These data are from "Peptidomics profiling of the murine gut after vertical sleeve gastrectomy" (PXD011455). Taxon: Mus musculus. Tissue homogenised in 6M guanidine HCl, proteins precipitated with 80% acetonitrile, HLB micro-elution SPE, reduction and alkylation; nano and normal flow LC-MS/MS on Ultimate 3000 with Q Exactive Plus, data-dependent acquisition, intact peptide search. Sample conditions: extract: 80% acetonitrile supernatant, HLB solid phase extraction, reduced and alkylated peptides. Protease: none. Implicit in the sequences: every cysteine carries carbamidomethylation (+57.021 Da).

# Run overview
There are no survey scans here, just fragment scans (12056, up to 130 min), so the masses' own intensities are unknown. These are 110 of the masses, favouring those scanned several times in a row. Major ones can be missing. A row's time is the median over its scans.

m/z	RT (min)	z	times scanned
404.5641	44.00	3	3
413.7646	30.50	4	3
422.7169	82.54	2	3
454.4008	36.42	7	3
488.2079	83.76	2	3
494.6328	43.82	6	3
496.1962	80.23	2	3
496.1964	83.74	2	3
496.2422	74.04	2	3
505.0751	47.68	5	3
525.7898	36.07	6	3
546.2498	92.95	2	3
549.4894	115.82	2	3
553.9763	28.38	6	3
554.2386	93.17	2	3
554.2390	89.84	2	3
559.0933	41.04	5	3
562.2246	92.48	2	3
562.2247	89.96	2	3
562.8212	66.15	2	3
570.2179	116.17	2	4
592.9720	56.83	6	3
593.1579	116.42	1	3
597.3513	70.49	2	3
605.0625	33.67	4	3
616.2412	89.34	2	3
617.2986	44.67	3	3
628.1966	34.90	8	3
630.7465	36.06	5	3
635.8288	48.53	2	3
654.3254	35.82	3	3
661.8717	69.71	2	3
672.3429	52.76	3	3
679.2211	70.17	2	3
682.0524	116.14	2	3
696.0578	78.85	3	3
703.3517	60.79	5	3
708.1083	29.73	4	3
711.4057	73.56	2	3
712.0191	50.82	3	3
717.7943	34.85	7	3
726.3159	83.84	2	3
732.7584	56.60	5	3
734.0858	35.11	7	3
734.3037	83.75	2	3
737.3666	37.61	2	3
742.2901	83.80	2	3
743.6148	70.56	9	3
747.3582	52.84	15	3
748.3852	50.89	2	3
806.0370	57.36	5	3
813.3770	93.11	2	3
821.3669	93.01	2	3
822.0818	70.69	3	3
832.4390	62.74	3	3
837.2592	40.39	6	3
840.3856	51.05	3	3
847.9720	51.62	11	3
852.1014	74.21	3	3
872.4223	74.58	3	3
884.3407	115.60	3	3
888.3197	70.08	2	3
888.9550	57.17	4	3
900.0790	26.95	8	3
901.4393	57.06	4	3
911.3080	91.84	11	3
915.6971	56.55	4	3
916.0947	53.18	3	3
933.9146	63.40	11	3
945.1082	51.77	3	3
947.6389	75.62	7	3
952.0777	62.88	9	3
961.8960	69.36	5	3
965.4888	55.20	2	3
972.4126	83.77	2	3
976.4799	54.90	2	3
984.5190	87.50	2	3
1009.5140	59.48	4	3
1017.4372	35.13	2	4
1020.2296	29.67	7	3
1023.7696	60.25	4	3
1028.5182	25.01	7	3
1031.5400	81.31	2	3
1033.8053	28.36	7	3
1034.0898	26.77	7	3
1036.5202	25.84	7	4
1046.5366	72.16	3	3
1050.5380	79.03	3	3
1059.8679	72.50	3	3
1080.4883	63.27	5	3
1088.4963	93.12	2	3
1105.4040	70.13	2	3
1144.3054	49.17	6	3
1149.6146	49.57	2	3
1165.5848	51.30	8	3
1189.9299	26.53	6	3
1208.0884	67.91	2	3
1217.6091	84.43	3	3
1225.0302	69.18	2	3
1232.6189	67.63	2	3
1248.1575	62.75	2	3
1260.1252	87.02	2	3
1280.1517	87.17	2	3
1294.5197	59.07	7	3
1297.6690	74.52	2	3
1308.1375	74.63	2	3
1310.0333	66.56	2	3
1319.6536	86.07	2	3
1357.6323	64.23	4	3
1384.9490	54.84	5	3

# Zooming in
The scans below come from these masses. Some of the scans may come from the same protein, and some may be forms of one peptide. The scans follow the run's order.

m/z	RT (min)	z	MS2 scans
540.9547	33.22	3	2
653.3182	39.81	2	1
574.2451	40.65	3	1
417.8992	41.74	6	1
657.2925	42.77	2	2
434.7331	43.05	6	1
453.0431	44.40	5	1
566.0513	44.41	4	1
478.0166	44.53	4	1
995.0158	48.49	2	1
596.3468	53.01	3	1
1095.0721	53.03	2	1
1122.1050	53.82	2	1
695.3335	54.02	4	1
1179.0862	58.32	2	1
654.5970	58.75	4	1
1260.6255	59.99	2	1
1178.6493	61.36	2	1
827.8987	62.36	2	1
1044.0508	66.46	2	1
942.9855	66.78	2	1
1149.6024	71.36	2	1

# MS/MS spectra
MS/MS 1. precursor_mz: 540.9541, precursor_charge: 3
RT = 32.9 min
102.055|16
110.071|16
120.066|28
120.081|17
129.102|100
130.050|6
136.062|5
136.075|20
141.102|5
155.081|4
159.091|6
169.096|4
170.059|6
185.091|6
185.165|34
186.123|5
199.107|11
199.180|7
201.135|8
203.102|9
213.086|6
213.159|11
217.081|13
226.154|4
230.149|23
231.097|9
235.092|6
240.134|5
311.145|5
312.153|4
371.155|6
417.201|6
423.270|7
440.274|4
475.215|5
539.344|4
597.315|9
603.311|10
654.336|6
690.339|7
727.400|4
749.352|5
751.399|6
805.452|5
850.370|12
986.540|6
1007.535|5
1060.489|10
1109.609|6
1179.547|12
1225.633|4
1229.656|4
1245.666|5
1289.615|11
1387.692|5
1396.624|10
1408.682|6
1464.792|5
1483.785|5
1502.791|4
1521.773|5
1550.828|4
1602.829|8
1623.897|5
Top hit: VITKPDVYKSPASDT
Match probability: 0.99
Ions assigned: 185.165 a2; 120.066 y1; 136.075 imm Y; 102.055 y1-H2O; 217.081 y2-H2O; 1179.547 y11; 1289.615 y12-H2O; 213.159 b2; 603.311 PDVYK internal; 690.339 PDVYKS internal; 1408.682 y13; 235.092 y2; 751.399 b14++; 654.336 y12++; 371.155 PASD internal; 1521.773 y14; 475.215 PDVY internal; 1483.785 b14-H2O; 539.344 b5; 312.153 PDV internal

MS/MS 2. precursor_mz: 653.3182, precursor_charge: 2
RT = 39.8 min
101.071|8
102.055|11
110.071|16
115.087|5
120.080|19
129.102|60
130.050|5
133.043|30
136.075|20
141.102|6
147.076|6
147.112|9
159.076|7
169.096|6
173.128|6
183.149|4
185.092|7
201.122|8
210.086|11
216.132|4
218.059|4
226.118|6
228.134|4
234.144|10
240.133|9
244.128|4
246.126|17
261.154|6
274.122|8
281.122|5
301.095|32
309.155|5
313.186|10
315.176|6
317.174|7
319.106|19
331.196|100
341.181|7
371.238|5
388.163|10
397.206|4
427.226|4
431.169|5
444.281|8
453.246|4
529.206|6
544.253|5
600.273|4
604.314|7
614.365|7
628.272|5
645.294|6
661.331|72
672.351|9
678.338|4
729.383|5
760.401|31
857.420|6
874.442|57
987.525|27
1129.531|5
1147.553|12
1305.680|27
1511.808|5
Top hit: GTCLNVGCIPSK
Match probability: 0.99
Ions assigned: 331.196 y3; 661.331 y6; 129.102 y1-H2O; 874.442 y8; 301.095 b3-H2O; 760.401 y7; 133.043 imm C(cam); 987.525 y9; 319.106 b3; 246.126 CL-CO internal; 1147.553 y10; 388.163 CLN internal; 234.144 y2; 313.186 y3-H2O; 147.112 y1; 444.281 y4; 274.122 CL internal; 604.314 y5; 185.092 PS internal; 159.076 b2; 645.294 b6; 529.206 b5-NH3; 857.420 y8-NH3; 628.272 b6-NH3; 431.169 NVGC internal; 216.132 y2-H2O; 218.059 GC internal; 228.134 LN internal

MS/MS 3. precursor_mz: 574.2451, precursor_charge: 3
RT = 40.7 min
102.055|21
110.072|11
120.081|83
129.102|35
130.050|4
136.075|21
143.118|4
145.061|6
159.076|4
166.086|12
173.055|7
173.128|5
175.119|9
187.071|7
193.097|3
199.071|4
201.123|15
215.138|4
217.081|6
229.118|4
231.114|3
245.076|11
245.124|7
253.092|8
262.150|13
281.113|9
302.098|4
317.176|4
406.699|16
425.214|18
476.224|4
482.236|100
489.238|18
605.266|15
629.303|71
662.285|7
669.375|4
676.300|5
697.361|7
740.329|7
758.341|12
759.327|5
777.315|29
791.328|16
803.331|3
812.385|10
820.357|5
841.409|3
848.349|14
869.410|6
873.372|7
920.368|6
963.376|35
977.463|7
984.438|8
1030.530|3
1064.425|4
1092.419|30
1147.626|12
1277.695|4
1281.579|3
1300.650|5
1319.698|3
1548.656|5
Top hit: GDFRADDADEFGYSR
Match probability: 0.99
Ions assigned: 482.236 y4; 120.081 imm F; 629.303 y5; 963.376 b9; 1092.419 b10; 777.315 b7; 136.075 imm Y; 102.055 imm E; 425.214 y3; 848.349 b8; 262.150 y2; 758.341 y6; 245.076 DE internal; 175.119 y1; 740.329 y6-H2O; 187.071 AD internal; 245.124 y2-NH3; 173.055 b2; 662.285 b6; 873.372 y7; 217.081 DE-CO internal; 145.061 a2; 820.357 a8; 1548.656 y13; 1064.425 a10; 302.098 ADD internal; 159.076 AD-CO internal; 476.224 b4

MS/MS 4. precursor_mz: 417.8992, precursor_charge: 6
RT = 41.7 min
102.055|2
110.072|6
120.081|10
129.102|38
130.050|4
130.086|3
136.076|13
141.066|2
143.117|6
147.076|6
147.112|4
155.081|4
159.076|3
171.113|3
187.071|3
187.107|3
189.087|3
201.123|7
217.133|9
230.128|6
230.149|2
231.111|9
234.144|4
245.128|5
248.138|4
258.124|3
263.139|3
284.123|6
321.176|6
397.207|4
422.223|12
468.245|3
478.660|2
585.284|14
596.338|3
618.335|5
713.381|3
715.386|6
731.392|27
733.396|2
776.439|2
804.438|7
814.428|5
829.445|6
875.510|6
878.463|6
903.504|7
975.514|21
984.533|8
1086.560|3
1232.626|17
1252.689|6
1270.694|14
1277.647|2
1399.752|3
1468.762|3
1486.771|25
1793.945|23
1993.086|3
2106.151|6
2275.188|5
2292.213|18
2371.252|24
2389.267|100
Top hit: LPGELAKHAVSEGTKAVTKYTSSK
Match probability: 0.99
Ions assigned: 2389.267 y23; 129.102 y1-H2O; 1486.771 y14; 2371.252 y23-H2O; 1793.945 y17; 2292.213 y22; 1270.694 y12; 585.284 y5; 136.076 imm Y; 422.223 y4; 984.533 y9; 201.123 VT internal; 110.072 imm H; 143.117 AV-CO internal; 321.176 y3; 284.123 PGE internal; 2106.151 y20; 1252.689 y12-H2O; 2275.188 y22-NH3; 814.428 y7; 155.081 PG internal; 397.207 b4; 234.144 y2; 147.112 y1; 713.381 y6; 187.107 VS internal; 187.071 GE internal; 159.076 GT internal; 189.087 TS internal; 596.338 PGELAK internal; 130.086 y1-NH3; 468.245 PGELA internal; 171.113 AV internal; 1399.752 y13; 1468.762 y14-H2O; 230.149 TK internal; 141.066 GT-H2O internal; 102.055 imm E

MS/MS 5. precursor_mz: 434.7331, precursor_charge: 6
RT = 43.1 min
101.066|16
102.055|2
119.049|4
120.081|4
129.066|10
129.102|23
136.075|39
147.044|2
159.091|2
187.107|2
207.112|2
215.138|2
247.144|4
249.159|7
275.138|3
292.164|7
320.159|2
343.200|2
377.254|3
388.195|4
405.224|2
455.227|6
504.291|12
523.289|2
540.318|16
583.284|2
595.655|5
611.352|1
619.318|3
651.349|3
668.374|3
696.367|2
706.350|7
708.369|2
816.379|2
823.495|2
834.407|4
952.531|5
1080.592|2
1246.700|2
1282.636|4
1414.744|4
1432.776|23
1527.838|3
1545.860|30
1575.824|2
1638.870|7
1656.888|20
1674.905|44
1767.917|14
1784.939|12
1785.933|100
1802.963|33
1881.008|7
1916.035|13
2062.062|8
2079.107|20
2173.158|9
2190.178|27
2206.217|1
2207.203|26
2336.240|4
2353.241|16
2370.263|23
Top hit: no peptide assigned

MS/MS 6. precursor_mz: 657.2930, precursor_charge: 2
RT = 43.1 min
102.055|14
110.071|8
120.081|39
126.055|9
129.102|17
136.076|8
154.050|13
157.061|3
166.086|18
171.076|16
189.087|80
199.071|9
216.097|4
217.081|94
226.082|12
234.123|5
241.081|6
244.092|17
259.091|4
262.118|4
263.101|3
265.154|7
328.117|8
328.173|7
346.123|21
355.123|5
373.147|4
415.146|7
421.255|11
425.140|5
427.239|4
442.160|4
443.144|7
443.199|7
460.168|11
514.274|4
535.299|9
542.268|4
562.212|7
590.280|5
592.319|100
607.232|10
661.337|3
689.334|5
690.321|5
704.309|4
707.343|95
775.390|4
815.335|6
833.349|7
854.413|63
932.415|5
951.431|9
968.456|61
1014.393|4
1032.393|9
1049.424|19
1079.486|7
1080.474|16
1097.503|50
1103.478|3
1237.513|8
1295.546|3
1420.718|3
Top hit: SEENFDGNRVF
Match probability: 0.99
Ions assigned: 592.319 y5; 707.343 y6; 217.081 b2; 189.087 a2; 854.413 y7; 968.456 y8; 1097.503 y9; 120.081 imm F; 346.123 b3; 1049.424 b9; 166.086 y1; 244.092 EN internal; 1080.474 y9-NH3; 102.055 imm E; 226.082 EN-H2O internal; 460.168 b4; 421.255 y3; 607.232 b5; 199.071 b2-H2O; 1032.393 b9-NH3; 951.431 y8-NH3; 535.299 y4; 328.117 b3-H2O; 443.199 DGNR internal; 328.173 GNR internal; 265.154 y2; 443.144 b4-NH3; 1079.486 y9-H2O; 241.081 EE-H2O internal; 690.321 y6-NH3; 689.334 y6-H2O; 234.123 NF-CO internal; 259.091 EE internal; 262.118 NF internal; 442.160 b4-H2O; 216.097 EN-CO internal; 427.239 GNRV internal; 263.101 FD internal

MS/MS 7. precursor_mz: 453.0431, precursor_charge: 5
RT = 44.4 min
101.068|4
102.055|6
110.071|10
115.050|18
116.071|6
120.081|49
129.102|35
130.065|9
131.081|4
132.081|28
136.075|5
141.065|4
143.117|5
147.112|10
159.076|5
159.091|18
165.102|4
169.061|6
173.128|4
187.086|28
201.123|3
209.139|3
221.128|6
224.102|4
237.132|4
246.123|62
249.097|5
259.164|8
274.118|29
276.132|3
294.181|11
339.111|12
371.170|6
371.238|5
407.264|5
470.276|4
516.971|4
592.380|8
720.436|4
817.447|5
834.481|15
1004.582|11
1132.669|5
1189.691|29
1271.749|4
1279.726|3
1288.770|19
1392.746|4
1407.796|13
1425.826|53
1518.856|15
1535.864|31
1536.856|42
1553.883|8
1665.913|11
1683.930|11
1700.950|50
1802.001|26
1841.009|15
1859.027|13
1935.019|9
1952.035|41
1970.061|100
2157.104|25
Top hit: SWEGTFQHVGKAVNQGKIFK
Match probability: 0.99
Ions assigned: 1970.061 y18-H2O; 246.123 a2; 1425.826 y13; 1700.950 y15; 120.081 imm F; 1536.856 y14-NH3; 129.102 y1-H2O; 1189.691 y11; 274.118 b2; 1802.001 y16; 2157.104 y19-NH3; 1288.770 y12; 159.091 imm W; 1841.009 y17-H2O; 834.481 y7; 1859.027 y17; 1683.930 y15-NH3; 1004.582 y9; 294.181 y2; 147.112 y1; 110.071 imm H; 1553.883 y14; 592.380 y5; 102.055 imm E; 407.264 y3; 817.447 y7-NH3; 1132.669 y10; 159.076 GT internal; 131.081 GT-CO internal; 1271.749 y12-NH3; 237.132 HV internal; 720.436 y6; 141.065 GT-H2O internal; 276.132 FQ internal; 209.139 HV-CO internal

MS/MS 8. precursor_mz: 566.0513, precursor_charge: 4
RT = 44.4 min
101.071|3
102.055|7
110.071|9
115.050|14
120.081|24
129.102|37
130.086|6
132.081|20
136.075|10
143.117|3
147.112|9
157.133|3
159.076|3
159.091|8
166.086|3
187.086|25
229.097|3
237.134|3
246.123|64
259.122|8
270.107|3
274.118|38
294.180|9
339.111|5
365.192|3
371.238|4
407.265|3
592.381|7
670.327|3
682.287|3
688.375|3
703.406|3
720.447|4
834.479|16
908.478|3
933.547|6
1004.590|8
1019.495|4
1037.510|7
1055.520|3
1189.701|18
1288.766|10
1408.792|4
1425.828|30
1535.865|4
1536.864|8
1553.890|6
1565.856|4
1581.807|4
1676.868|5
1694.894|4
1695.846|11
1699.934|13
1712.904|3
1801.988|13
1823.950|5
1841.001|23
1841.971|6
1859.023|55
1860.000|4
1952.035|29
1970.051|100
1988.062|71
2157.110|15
The same neutral mass as scan 7, in a different charge state and at about the same time. Recurring here: that scan's y7, y9, y11, y12, y13, y14, y16 and y17.
Top hit: SWEGTFQHVGKAVNQGKIFK
Match probability: 0.99
Ions assigned: 1970.051 y18-H2O; 1988.062 y18; 246.123 a2; 1859.023 y17; 274.118 b2; 129.102 y1-H2O; 1425.828 y13; 120.081 imm F; 1841.001 y17-H2O; 1189.701 y11; 834.479 y7; 2157.110 y19-NH3; 1801.988 y16; 1288.766 y12; 110.071 imm H; 147.112 y1; 294.180 y2; 159.091 imm W; 1536.864 y14-NH3; 1004.590 y9; 102.055 imm E; 592.381 y5; 130.086 y1-NH3; 1553.890 y14; 933.547 y8; 1408.792 y13-NH3; 720.447 y6; 101.071 imm Q; 237.134 HV internal; 365.192 QHV internal; 703.406 y6-NH3; 159.076 GT internal; 407.265 y3

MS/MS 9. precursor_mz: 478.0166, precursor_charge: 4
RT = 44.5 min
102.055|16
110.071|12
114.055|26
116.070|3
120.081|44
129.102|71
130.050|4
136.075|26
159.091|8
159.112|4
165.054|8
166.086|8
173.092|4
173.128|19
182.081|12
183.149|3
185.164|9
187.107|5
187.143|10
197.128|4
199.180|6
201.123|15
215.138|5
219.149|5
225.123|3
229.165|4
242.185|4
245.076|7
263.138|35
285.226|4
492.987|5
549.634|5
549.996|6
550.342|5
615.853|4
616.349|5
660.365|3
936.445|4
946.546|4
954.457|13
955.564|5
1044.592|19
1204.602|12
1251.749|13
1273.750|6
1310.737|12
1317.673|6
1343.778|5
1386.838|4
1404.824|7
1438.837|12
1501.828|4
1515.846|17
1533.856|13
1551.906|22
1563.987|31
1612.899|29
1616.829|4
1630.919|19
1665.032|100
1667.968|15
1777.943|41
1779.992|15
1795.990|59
Top hit: [+42.0106]-AEDIKTKIKNYKTAPF
Match probability: 0.90
Ions assigned: 1795.990 y15; 120.081 imm F; 263.138 y2; 136.075 imm Y; 114.055 b1; 1551.906 y13; 102.055 imm E; 1438.837 y12; 1310.737 y11; 166.086 y1; 549.634 b14+++

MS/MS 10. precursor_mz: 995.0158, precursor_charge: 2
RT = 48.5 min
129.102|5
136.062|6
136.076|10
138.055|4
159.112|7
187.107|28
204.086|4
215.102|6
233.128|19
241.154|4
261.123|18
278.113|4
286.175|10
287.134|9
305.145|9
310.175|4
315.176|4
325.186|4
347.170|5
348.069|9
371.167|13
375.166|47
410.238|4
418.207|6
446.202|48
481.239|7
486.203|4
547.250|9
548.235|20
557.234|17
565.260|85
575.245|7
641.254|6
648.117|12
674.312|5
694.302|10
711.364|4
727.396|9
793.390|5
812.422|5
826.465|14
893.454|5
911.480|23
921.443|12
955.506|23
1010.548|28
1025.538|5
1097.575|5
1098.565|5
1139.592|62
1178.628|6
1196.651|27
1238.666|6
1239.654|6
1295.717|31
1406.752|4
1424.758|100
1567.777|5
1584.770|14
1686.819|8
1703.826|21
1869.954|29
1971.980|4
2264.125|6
Top hit: SVVPSPKVSDTVVEPYNAT
Match probability: 0.90
Ions assigned: 1424.758 b14; 565.260 y5; 446.202 PYNA internal; 375.166 PYN internal; 1295.717 b13; 1869.954 b18; 187.107 b2; 1196.651 b12; 548.235 y5-NH3; 233.128 PY-CO internal; 261.123 PY internal; 136.076 imm Y; 286.175 b3; 694.302 y6; 287.134 y3-H2O; 305.145 y3; 547.250 y5-H2O; 1686.819 y16-NH3; 159.112 a2; 1178.628 b12-H2O; 893.454 y17-NH3++; 1097.575 b11; 278.113 YN internal; 1406.752 b14-H2O; 410.238 PSPK internal

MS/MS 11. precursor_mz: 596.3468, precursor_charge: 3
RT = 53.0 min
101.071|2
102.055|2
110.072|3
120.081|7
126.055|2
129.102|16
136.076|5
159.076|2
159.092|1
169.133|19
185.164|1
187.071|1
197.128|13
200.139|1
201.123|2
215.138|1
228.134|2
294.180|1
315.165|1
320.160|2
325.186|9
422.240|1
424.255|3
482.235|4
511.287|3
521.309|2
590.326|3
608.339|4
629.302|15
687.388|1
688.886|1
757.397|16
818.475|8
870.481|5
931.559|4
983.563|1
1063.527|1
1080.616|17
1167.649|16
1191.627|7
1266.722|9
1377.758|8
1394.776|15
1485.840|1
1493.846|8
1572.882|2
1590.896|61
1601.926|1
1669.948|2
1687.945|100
Top hit: VPPVQVSPLIKFGRYS
Match probability: 0.99
Ions assigned: 1687.945 y15; 1590.896 y14; 169.133 a2; 1080.616 y9; 1167.649 y10; 757.397 y6; 1394.776 y12; 629.302 y5; 197.128 b2; 1266.722 y11; 325.186 PVQ internal; 1493.846 y13; 1377.758 y12-NH3; 120.081 imm F; 136.076 imm Y; 870.481 y7; 482.235 y4; 608.339 PPVQVS internal; 511.287 PVQVS internal; 424.255 PVQV internal; 1669.948 y15-H2O; 228.134 VQ internal; 521.309 b5; 1572.882 y14-H2O; 101.071 imm Q; 200.139 VQ-CO internal; 294.180 b3; 688.886 y12-H2O++; 983.563 y8; 422.240 PPVQ internal; 315.165 QVS internal

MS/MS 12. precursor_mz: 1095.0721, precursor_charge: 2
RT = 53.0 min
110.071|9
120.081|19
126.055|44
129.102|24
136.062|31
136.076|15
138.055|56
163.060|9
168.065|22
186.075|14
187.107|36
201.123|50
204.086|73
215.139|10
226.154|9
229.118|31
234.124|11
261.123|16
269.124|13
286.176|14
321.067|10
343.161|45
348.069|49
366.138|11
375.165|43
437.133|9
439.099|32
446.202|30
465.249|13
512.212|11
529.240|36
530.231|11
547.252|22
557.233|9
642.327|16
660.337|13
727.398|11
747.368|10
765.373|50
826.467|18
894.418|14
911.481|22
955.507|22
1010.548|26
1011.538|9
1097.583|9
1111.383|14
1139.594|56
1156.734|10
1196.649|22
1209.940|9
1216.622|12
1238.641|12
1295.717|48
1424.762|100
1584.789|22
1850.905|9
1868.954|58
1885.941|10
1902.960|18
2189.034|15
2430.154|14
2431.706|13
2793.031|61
Against scan 10, this peptide measures about 200.11 Da heavier. Recurring here: scan 10's b2, b3, b11, b12, b13 and b14. Moved by the same mass: that scan's y5 to 765.373 (y7 here), y6 to 894.418 (y8 here).
Top hit: SVVPSPKVSDTVVEPYNATLS
Match probability: 0.90
Ions assigned: 1424.762 b14; 765.373 y7; 201.123 y2-H2O; 1295.717 b13; 375.165 PYN internal; 187.107 b2; 446.202 PYNA internal; 1196.649 b12; 547.252 PYNAT internal; 136.076 imm Y; 286.176 b3; 894.418 y8; 660.337 PYNATL internal; 1885.941 y18-H2O; 747.368 y7-H2O; 1097.583 b11

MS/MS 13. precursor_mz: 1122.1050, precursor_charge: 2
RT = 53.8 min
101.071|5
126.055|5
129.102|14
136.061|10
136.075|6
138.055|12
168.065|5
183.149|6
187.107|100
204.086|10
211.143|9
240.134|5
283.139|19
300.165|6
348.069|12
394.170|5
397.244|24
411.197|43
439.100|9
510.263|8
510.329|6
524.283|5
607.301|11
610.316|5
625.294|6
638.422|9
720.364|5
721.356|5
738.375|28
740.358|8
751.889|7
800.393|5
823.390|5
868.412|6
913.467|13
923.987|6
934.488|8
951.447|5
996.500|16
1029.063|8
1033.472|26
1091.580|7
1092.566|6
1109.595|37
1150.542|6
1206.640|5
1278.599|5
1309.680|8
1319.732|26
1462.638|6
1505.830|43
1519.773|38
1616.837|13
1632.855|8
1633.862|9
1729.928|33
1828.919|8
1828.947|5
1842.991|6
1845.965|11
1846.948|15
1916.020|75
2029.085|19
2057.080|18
Top hit: VDLPGQQPVSEQAQQKLPLPA
Match probability: 0.90
Ions assigned: 187.107 y2; 1916.020 y18; 1505.830 y14; 411.197 PGQQ internal; 738.375 b7; 397.244 y4; 283.139 PGQ internal; 2029.085 y19; 2057.080 b19; 1846.948 b17; 1616.837 y15-NH3; 638.422 y6; 211.143 LP internal; 1633.862 y15; 1029.063 b19++; 934.488 b9; 923.987 b17++; 183.149 LP-CO internal; 510.329 y5; 1828.947 b17-H2O; 610.316 b6; 720.364 b7-H2O; 101.071 imm Q; 721.356 b7-NH3

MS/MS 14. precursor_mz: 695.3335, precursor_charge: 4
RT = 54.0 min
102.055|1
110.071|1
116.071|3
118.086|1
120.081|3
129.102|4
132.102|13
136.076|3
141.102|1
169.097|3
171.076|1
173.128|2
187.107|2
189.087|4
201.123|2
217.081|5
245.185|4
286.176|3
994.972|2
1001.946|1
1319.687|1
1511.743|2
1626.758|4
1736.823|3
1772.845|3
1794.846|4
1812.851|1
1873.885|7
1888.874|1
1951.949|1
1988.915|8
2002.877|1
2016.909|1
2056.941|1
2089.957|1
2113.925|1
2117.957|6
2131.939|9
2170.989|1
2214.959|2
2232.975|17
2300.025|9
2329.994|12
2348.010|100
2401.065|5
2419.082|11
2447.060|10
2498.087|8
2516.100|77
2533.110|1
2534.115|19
Top hit: SEENFDGNRVFRVSVHDEDDVSLI
Match probability: 0.90
Ions assigned: 2348.010 b20; 2516.100 b22-H2O; 2534.115 b22; 2232.975 b19; 132.102 y1; 2329.994 b20-H2O; 2419.082 a21; 2447.060 b21; 1988.915 b17; 1873.885 b16; 2117.957 b18; 217.081 b2; 189.087 a2; 245.185 y2; 1736.823 b15; 120.081 imm F; 286.176 VSV internal; 169.097 VS-H2O internal; 173.128 SL-CO internal; 2214.959 b19-H2O; 201.123 SL internal; 994.972 b17++; 187.107 VS internal; 2089.957 a18; 110.071 imm H; 102.055 imm E

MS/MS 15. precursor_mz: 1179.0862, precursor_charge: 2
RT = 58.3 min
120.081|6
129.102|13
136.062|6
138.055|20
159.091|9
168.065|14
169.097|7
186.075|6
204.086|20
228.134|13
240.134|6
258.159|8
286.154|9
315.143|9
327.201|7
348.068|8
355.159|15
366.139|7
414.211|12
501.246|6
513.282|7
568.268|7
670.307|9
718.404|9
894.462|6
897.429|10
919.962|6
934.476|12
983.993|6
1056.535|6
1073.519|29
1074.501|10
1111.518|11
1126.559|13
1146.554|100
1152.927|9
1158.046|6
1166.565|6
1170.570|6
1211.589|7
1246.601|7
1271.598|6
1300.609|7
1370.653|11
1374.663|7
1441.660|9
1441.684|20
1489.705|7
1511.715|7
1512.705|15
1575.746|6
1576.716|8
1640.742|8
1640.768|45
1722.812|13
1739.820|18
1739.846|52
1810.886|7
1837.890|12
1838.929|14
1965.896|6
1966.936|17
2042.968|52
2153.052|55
Top hit: VSNEELRGSTPEAAAQVVQWVS
Match probability: 0.99
Ions assigned: 2153.052 b20; 1739.846 b17; 1640.768 b16; 1073.519 b10; 1441.684 b14; 1512.705 b15; 1838.929 b18; 1722.812 b17-NH3; 1126.559 b21++; 414.211 VQW internal; 1370.653 b13; 159.091 imm W; 513.282 VVQW internal; 327.201 QVV internal; 169.097 b2-H2O; 568.268 PEAAAQ internal; 501.246 y4-H2O; 983.993 b19++; 1170.570 b11; 919.962 b18++

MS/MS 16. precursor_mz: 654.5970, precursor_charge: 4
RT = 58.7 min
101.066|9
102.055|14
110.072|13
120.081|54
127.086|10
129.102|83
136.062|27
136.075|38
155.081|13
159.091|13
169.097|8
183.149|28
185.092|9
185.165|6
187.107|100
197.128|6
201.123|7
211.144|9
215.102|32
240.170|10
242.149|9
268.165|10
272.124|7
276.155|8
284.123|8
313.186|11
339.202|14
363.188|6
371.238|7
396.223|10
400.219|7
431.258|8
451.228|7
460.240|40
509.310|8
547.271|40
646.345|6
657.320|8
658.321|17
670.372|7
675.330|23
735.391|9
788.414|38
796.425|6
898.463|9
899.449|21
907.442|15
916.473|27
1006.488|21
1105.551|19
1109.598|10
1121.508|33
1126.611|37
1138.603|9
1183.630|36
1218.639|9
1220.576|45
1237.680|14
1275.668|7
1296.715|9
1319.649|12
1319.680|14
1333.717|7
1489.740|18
Top hit: DVGSYQEKVDVVLGPIQLQSPSKE
Match probability: 0.99
Ions assigned: 187.107 a2; 1220.576 b11; 547.271 y5; 460.240 y4; 788.414 y7; 136.075 imm Y; 1126.611 y10; 1183.630 y11; 1121.508 b10; 215.102 b2; 183.149 PI-CO internal; 916.473 y8; 675.330 y6; 899.449 y8-NH3; 1006.488 b9; 1489.740 b14; 339.202 PIQ internal; 102.055 imm E; 155.081 GP internal; 1319.649 b12; 313.186 PSK internal; 127.086 GP-CO internal; 268.165 LGP internal; 396.223 GPIQ internal; 185.092 SP internal; 242.149 IQ internal; 1296.715 y12; 211.144 PI internal; 898.463 y8-H2O; 657.320 y6-H2O; 276.155 y2; 400.219 SPSK internal; 272.124 b3; 363.188 y3

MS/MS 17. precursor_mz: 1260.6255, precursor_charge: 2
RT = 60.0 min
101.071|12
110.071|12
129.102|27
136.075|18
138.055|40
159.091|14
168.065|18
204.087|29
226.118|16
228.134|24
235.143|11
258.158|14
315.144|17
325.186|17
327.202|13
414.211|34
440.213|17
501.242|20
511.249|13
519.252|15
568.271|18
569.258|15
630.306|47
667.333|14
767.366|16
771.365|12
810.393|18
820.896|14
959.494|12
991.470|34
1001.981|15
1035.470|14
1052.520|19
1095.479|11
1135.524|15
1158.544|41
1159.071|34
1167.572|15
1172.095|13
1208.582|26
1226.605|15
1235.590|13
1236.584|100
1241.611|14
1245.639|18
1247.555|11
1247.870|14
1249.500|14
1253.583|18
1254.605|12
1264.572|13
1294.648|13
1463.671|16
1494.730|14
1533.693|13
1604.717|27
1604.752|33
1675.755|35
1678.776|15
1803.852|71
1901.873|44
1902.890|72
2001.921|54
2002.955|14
Against scan 15, the neutral mass is about 163.08 Da heavier. Shifted by that mass: that scan's b10 to 1236.584 (b11 here), b14 to 1604.752 (b15 here), b15 to 1675.755 (b16 here), b16 to 1803.852 (b17 here), b17 to 1902.890 (b18 here).
Top hit: YVSNEELRGSTPEAAAQVVQWVS
Match probability: 0.90
Ions assigned: 1236.584 b11; 1902.890 b18; 1803.852 b17; 1158.544 b21++; 1675.755 b16; 414.211 VQW internal; 991.470 b8; 1604.752 b15; 1208.582 a11; 501.242 y4-H2O; 136.075 imm Y; 568.271 PEAAAQ internal; 440.213 PEAAA internal; 767.366 b14++; 1135.524 b10; 519.252 y4; 159.091 imm W; 667.333 b12++; 1533.693 b14; 327.202 QVV internal; 101.071 imm Q; 235.143 a2

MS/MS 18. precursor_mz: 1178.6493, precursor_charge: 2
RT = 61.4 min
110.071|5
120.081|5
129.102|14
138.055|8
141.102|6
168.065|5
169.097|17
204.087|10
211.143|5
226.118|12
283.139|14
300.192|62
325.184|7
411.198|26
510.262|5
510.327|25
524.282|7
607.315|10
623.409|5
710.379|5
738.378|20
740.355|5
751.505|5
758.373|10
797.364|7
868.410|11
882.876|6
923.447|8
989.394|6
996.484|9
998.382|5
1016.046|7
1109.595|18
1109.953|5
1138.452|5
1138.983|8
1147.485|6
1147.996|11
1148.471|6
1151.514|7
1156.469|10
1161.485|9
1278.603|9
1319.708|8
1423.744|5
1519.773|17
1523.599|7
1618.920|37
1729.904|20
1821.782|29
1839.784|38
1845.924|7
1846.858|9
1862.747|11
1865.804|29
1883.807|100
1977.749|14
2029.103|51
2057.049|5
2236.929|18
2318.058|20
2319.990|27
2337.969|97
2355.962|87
Compared with scan 13, this peptide measures about 113.09 Da heavier. The peaks in common include scan 13's b7. Shifted by that mass: that scan's y2 to 300.192 (y3 here), y4 to 510.327 (y5 here), y5 to 623.409 (y6 here), y6 to 751.505 (y7 here), y14 to 1618.920 (y15 here).
Top hit: VDLPGQQPVSEQAQQKLPLPAL
Match probability: 0.90
Ions assigned: 300.192 y3; 2029.103 y19; 1618.920 y15; 510.327 y5; 738.378 b7; 751.505 y7; 710.379 a7; 623.409 y6

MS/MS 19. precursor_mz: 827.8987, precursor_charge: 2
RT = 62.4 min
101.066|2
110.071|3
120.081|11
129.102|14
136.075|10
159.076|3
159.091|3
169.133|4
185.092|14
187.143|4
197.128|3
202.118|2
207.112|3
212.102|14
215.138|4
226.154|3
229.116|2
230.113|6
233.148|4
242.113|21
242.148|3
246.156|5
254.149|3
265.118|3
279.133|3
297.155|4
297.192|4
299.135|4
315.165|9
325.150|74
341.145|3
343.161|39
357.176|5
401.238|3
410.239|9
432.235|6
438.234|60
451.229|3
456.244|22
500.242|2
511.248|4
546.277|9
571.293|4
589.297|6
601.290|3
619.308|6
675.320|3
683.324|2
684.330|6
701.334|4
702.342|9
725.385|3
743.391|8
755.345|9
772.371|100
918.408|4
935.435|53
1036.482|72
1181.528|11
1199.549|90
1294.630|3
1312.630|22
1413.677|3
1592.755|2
Top hit: [+42.0106]-AAGTLYTYPENWRA
Match probability: 0.99
Ions assigned: 772.371 y6; 1199.549 y9; 325.150 b4-H2O; 1036.482 y8; 438.234 b5-H2O; 935.435 y7; 343.161 b4; 1312.630 y10; 456.244 b5; 242.113 b3; 212.102 AGT-H2O internal; 185.092 b2; 1181.528 y9-H2O; 136.075 imm Y; 702.342 b7-H2O; 546.277 y4; 755.345 y6-NH3; 315.165 a4; 230.113 AGT internal; 619.308 b6; 432.235 y3; 246.156 y2; 215.138 TL internal; 918.408 y7-NH3; 187.143 TL-CO internal; 1413.677 y11; 675.320 y5; 1294.630 y10-H2O; 197.128 TL-H2O internal; 159.091 imm W; 265.118 YT internal; 341.145 PEN internal; 159.076 GT internal; 683.324 PENWR internal

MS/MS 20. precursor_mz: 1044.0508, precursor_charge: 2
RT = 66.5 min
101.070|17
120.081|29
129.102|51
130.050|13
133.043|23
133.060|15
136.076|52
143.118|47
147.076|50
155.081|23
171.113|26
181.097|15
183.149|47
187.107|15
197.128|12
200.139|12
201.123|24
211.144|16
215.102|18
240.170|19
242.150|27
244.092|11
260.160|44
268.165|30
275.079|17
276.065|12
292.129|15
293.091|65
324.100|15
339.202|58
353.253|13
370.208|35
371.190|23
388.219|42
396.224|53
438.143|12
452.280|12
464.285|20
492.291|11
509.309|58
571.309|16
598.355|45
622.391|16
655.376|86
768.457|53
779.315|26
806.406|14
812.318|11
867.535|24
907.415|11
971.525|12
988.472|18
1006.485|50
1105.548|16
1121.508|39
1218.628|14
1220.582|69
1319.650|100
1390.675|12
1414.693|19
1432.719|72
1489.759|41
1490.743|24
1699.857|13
Compared with scan 16, this peptide measures about 528.27 Da lighter. The peaks in common include scan 16's b2, b9, b10, b11, b12 and b14. Moved by the same mass: scan 16's y12 to 768.457 (y7 here).
Top hit: DVGSYQEKVDVVLGPIQLQ
Match probability: 0.99
Ions assigned: 1319.650 b12; 655.376 y6; 1432.719 b13; 1220.582 b11; 339.202 PIQ internal; 768.457 y7; 396.224 GPIQ internal; 136.076 imm Y; 1006.485 b9; 147.076 y1; 143.118 LG-CO internal; 183.149 PI-CO internal; 598.355 y5; 260.160 y2; 388.219 y3; 1489.759 b14; 1121.508 b10; 370.208 y3-H2O; 268.165 LGP internal; 242.150 y2-H2O; 171.113 LG internal; 779.315 b7; 867.535 y8; 155.081 GP internal; 371.190 y3-NH3; 988.472 b9-H2O; 215.102 b2; 101.070 imm Q; 211.144 PI internal; 292.129 YQ internal; 187.107 a2; 130.050 y1-NH3; 907.415 b8

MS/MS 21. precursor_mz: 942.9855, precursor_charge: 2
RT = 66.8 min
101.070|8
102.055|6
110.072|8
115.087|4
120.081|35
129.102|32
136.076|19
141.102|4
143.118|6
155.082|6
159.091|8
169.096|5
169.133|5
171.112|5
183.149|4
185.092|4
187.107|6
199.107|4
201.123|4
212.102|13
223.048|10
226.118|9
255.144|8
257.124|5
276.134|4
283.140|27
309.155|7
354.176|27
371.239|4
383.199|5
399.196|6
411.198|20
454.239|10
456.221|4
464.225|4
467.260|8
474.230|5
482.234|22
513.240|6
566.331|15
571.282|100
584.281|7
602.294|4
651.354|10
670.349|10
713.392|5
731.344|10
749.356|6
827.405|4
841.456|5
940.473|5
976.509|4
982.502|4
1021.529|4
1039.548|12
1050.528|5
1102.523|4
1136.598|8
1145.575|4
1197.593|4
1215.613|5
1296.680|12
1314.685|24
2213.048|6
Top hit: GAFPAGTFPGAGALVPGGAAGAA
Match probability: 0.90
Ions assigned: 571.282 y8; 120.081 imm F; 283.140 PGAG internal; 354.176 PGAGA internal; 1314.685 b15; 411.198 PGGAAG internal; 212.102 PGG internal; 1296.680 b15-H2O; 1039.548 y14; 670.349 y9; 731.344 b8-H2O; 226.118 PAG internal; 467.260 PGAGAL internal; 101.070 a2; 1136.598 y15; 584.281 b7-H2O; 749.356 b8; 1215.613 b14; 474.230 y7; 257.124 GAGA internal; 1102.523 b13; 1197.593 b14-H2O; 276.134 b3; 602.294 b7

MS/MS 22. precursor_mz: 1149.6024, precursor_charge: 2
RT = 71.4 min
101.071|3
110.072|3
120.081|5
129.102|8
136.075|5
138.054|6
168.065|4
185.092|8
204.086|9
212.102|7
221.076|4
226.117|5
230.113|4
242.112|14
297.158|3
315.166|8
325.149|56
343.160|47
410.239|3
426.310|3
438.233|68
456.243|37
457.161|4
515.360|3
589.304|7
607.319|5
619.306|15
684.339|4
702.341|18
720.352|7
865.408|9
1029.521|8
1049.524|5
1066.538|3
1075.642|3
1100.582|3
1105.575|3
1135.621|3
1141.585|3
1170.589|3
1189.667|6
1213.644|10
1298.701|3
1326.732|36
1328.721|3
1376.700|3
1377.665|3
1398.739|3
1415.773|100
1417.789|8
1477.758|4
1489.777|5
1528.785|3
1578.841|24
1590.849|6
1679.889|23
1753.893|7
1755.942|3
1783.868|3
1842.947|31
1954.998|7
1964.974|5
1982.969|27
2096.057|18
Compared with scan 19, this peptide measures about 643.41 Da heavier. Shared peaks include scan 19's b2, b3, b4, b5 and b6. Moved by the same mass: scan 19's y3 to 1075.642 (y9 here), y4 to 1189.667 (y10 here), y6 to 1415.773 (y12 here), y7 to 1578.841 (y13 here), y8 to 1679.889 (y14 here).
Top hit: [+42.0106]-AAGTLYTYPENWRAFKALIA
Match probability: 0.99
Ions assigned: 1415.773 y12; 438.233 b5-H2O; 325.149 b4-H2O; 343.160 b4; 456.243 b5; 1842.947 y15; 1982.969 b17; 1578.841 y13; 1679.889 y14; 2096.057 b18; 702.341 b7-H2O; 619.306 b6; 242.112 b3; 865.408 b8-H2O; 185.092 b2; 315.166 a4; 720.352 b7; 212.102 AGT-H2O internal; 1189.667 y10; 136.075 imm Y; 1964.974 b17-H2O; 120.081 imm F; 230.113 AGT internal; 1075.642 y9; 1398.739 y12-NH3

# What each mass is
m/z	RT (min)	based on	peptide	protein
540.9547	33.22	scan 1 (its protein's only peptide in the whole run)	VITKPDVYKSPASDT	Naca (rests on one peptide)
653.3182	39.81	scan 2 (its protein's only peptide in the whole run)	GTCLNVGCIPSK	Dld (rests on one peptide)
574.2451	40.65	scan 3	GDFRADDADEFGYSR	Snd1
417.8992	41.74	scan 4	LPGELAKHAVSEGTKAVTKYTSSK	H2bu2 (or a close relative)
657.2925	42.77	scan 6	SEENFDGNRVF	Cpb1
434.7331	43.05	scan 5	unknown	-
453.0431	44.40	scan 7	SWEGTFQHVGKAVNQGKIFK	Eef1g
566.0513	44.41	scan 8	SWEGTFQHVGKAVNQGKIFK	Eef1g
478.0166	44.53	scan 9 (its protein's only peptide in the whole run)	[+42.0106]-AEDIKTKIKNYKTAPF	Cox6b1 (rests on one peptide)
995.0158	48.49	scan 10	SVVPSPKVSDTVVEPYNAT	Tubb3 (or a close relative)
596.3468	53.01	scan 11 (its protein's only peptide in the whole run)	VPPVQVSPLIKFGRYS	Atp5me (rests on one peptide)
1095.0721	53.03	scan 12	SVVPSPKVSDTVVEPYNATLS	Tubb3 (or a close relative)
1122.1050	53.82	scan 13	VDLPGQQPVSEQAQQKLPLPA	Serpinf2
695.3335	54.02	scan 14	SEENFDGNRVFRVSVHDEDDVSLI	Cpb1
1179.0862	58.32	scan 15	VSNEELRGSTPEAAAQVVQWVS	Eef1g
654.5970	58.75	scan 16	DVGSYQEKVDVVLGPIQLQSPSKE	Dmbt1
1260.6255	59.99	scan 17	YVSNEELRGSTPEAAAQVVQWVS	Eef1g
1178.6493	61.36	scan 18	VDLPGQQPVSEQAQQKLPLPAL	Serpinf2
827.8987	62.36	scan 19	[+42.0106]-AAGTLYTYPENWRA	Eef1g
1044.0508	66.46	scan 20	DVGSYQEKVDVVLGPIQLQ	Dmbt1
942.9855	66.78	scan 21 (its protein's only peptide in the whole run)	GAFPAGTFPGAGALVPGGAAGAA	Eln (rests on one peptide)
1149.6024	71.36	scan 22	[+42.0106]-AAGTLYTYPENWRAFKALIA	Eef1g

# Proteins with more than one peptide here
- Scans 6 and 14: 2 peptides of Carboxypeptidase B (Cpb1, B2RS76). These scans cover residues 16-39 of its 415 residues.
- Scans 7, 8, 15, 17, 19 and 22: 5 peptides of Elongation factor 1-gamma (Eef1g, Q9D8N0). These scans cover residues 2-21, 78-100 and 418-437 of its 437 residues.
- Scans 10 and 12: 2 peptides of Tubulin beta-3 chain (Tubb3, Q9ERD7). These scans cover residues 168-188 of its 450 residues. Each could also come from a close relative.
- Scans 13 and 18: 2 peptides of Alpha-2-antiplasmin (Serpinf2, Q61247). These scans cover residues 28-49 of its 491 residues.
- Scans 16 and 20: 2 peptides of Scavenger receptor cysteine-rich domain-containing protein DMBT1 (Dmbt1, Q60997). These scans cover residues 2003-2026 of its 2085 residues.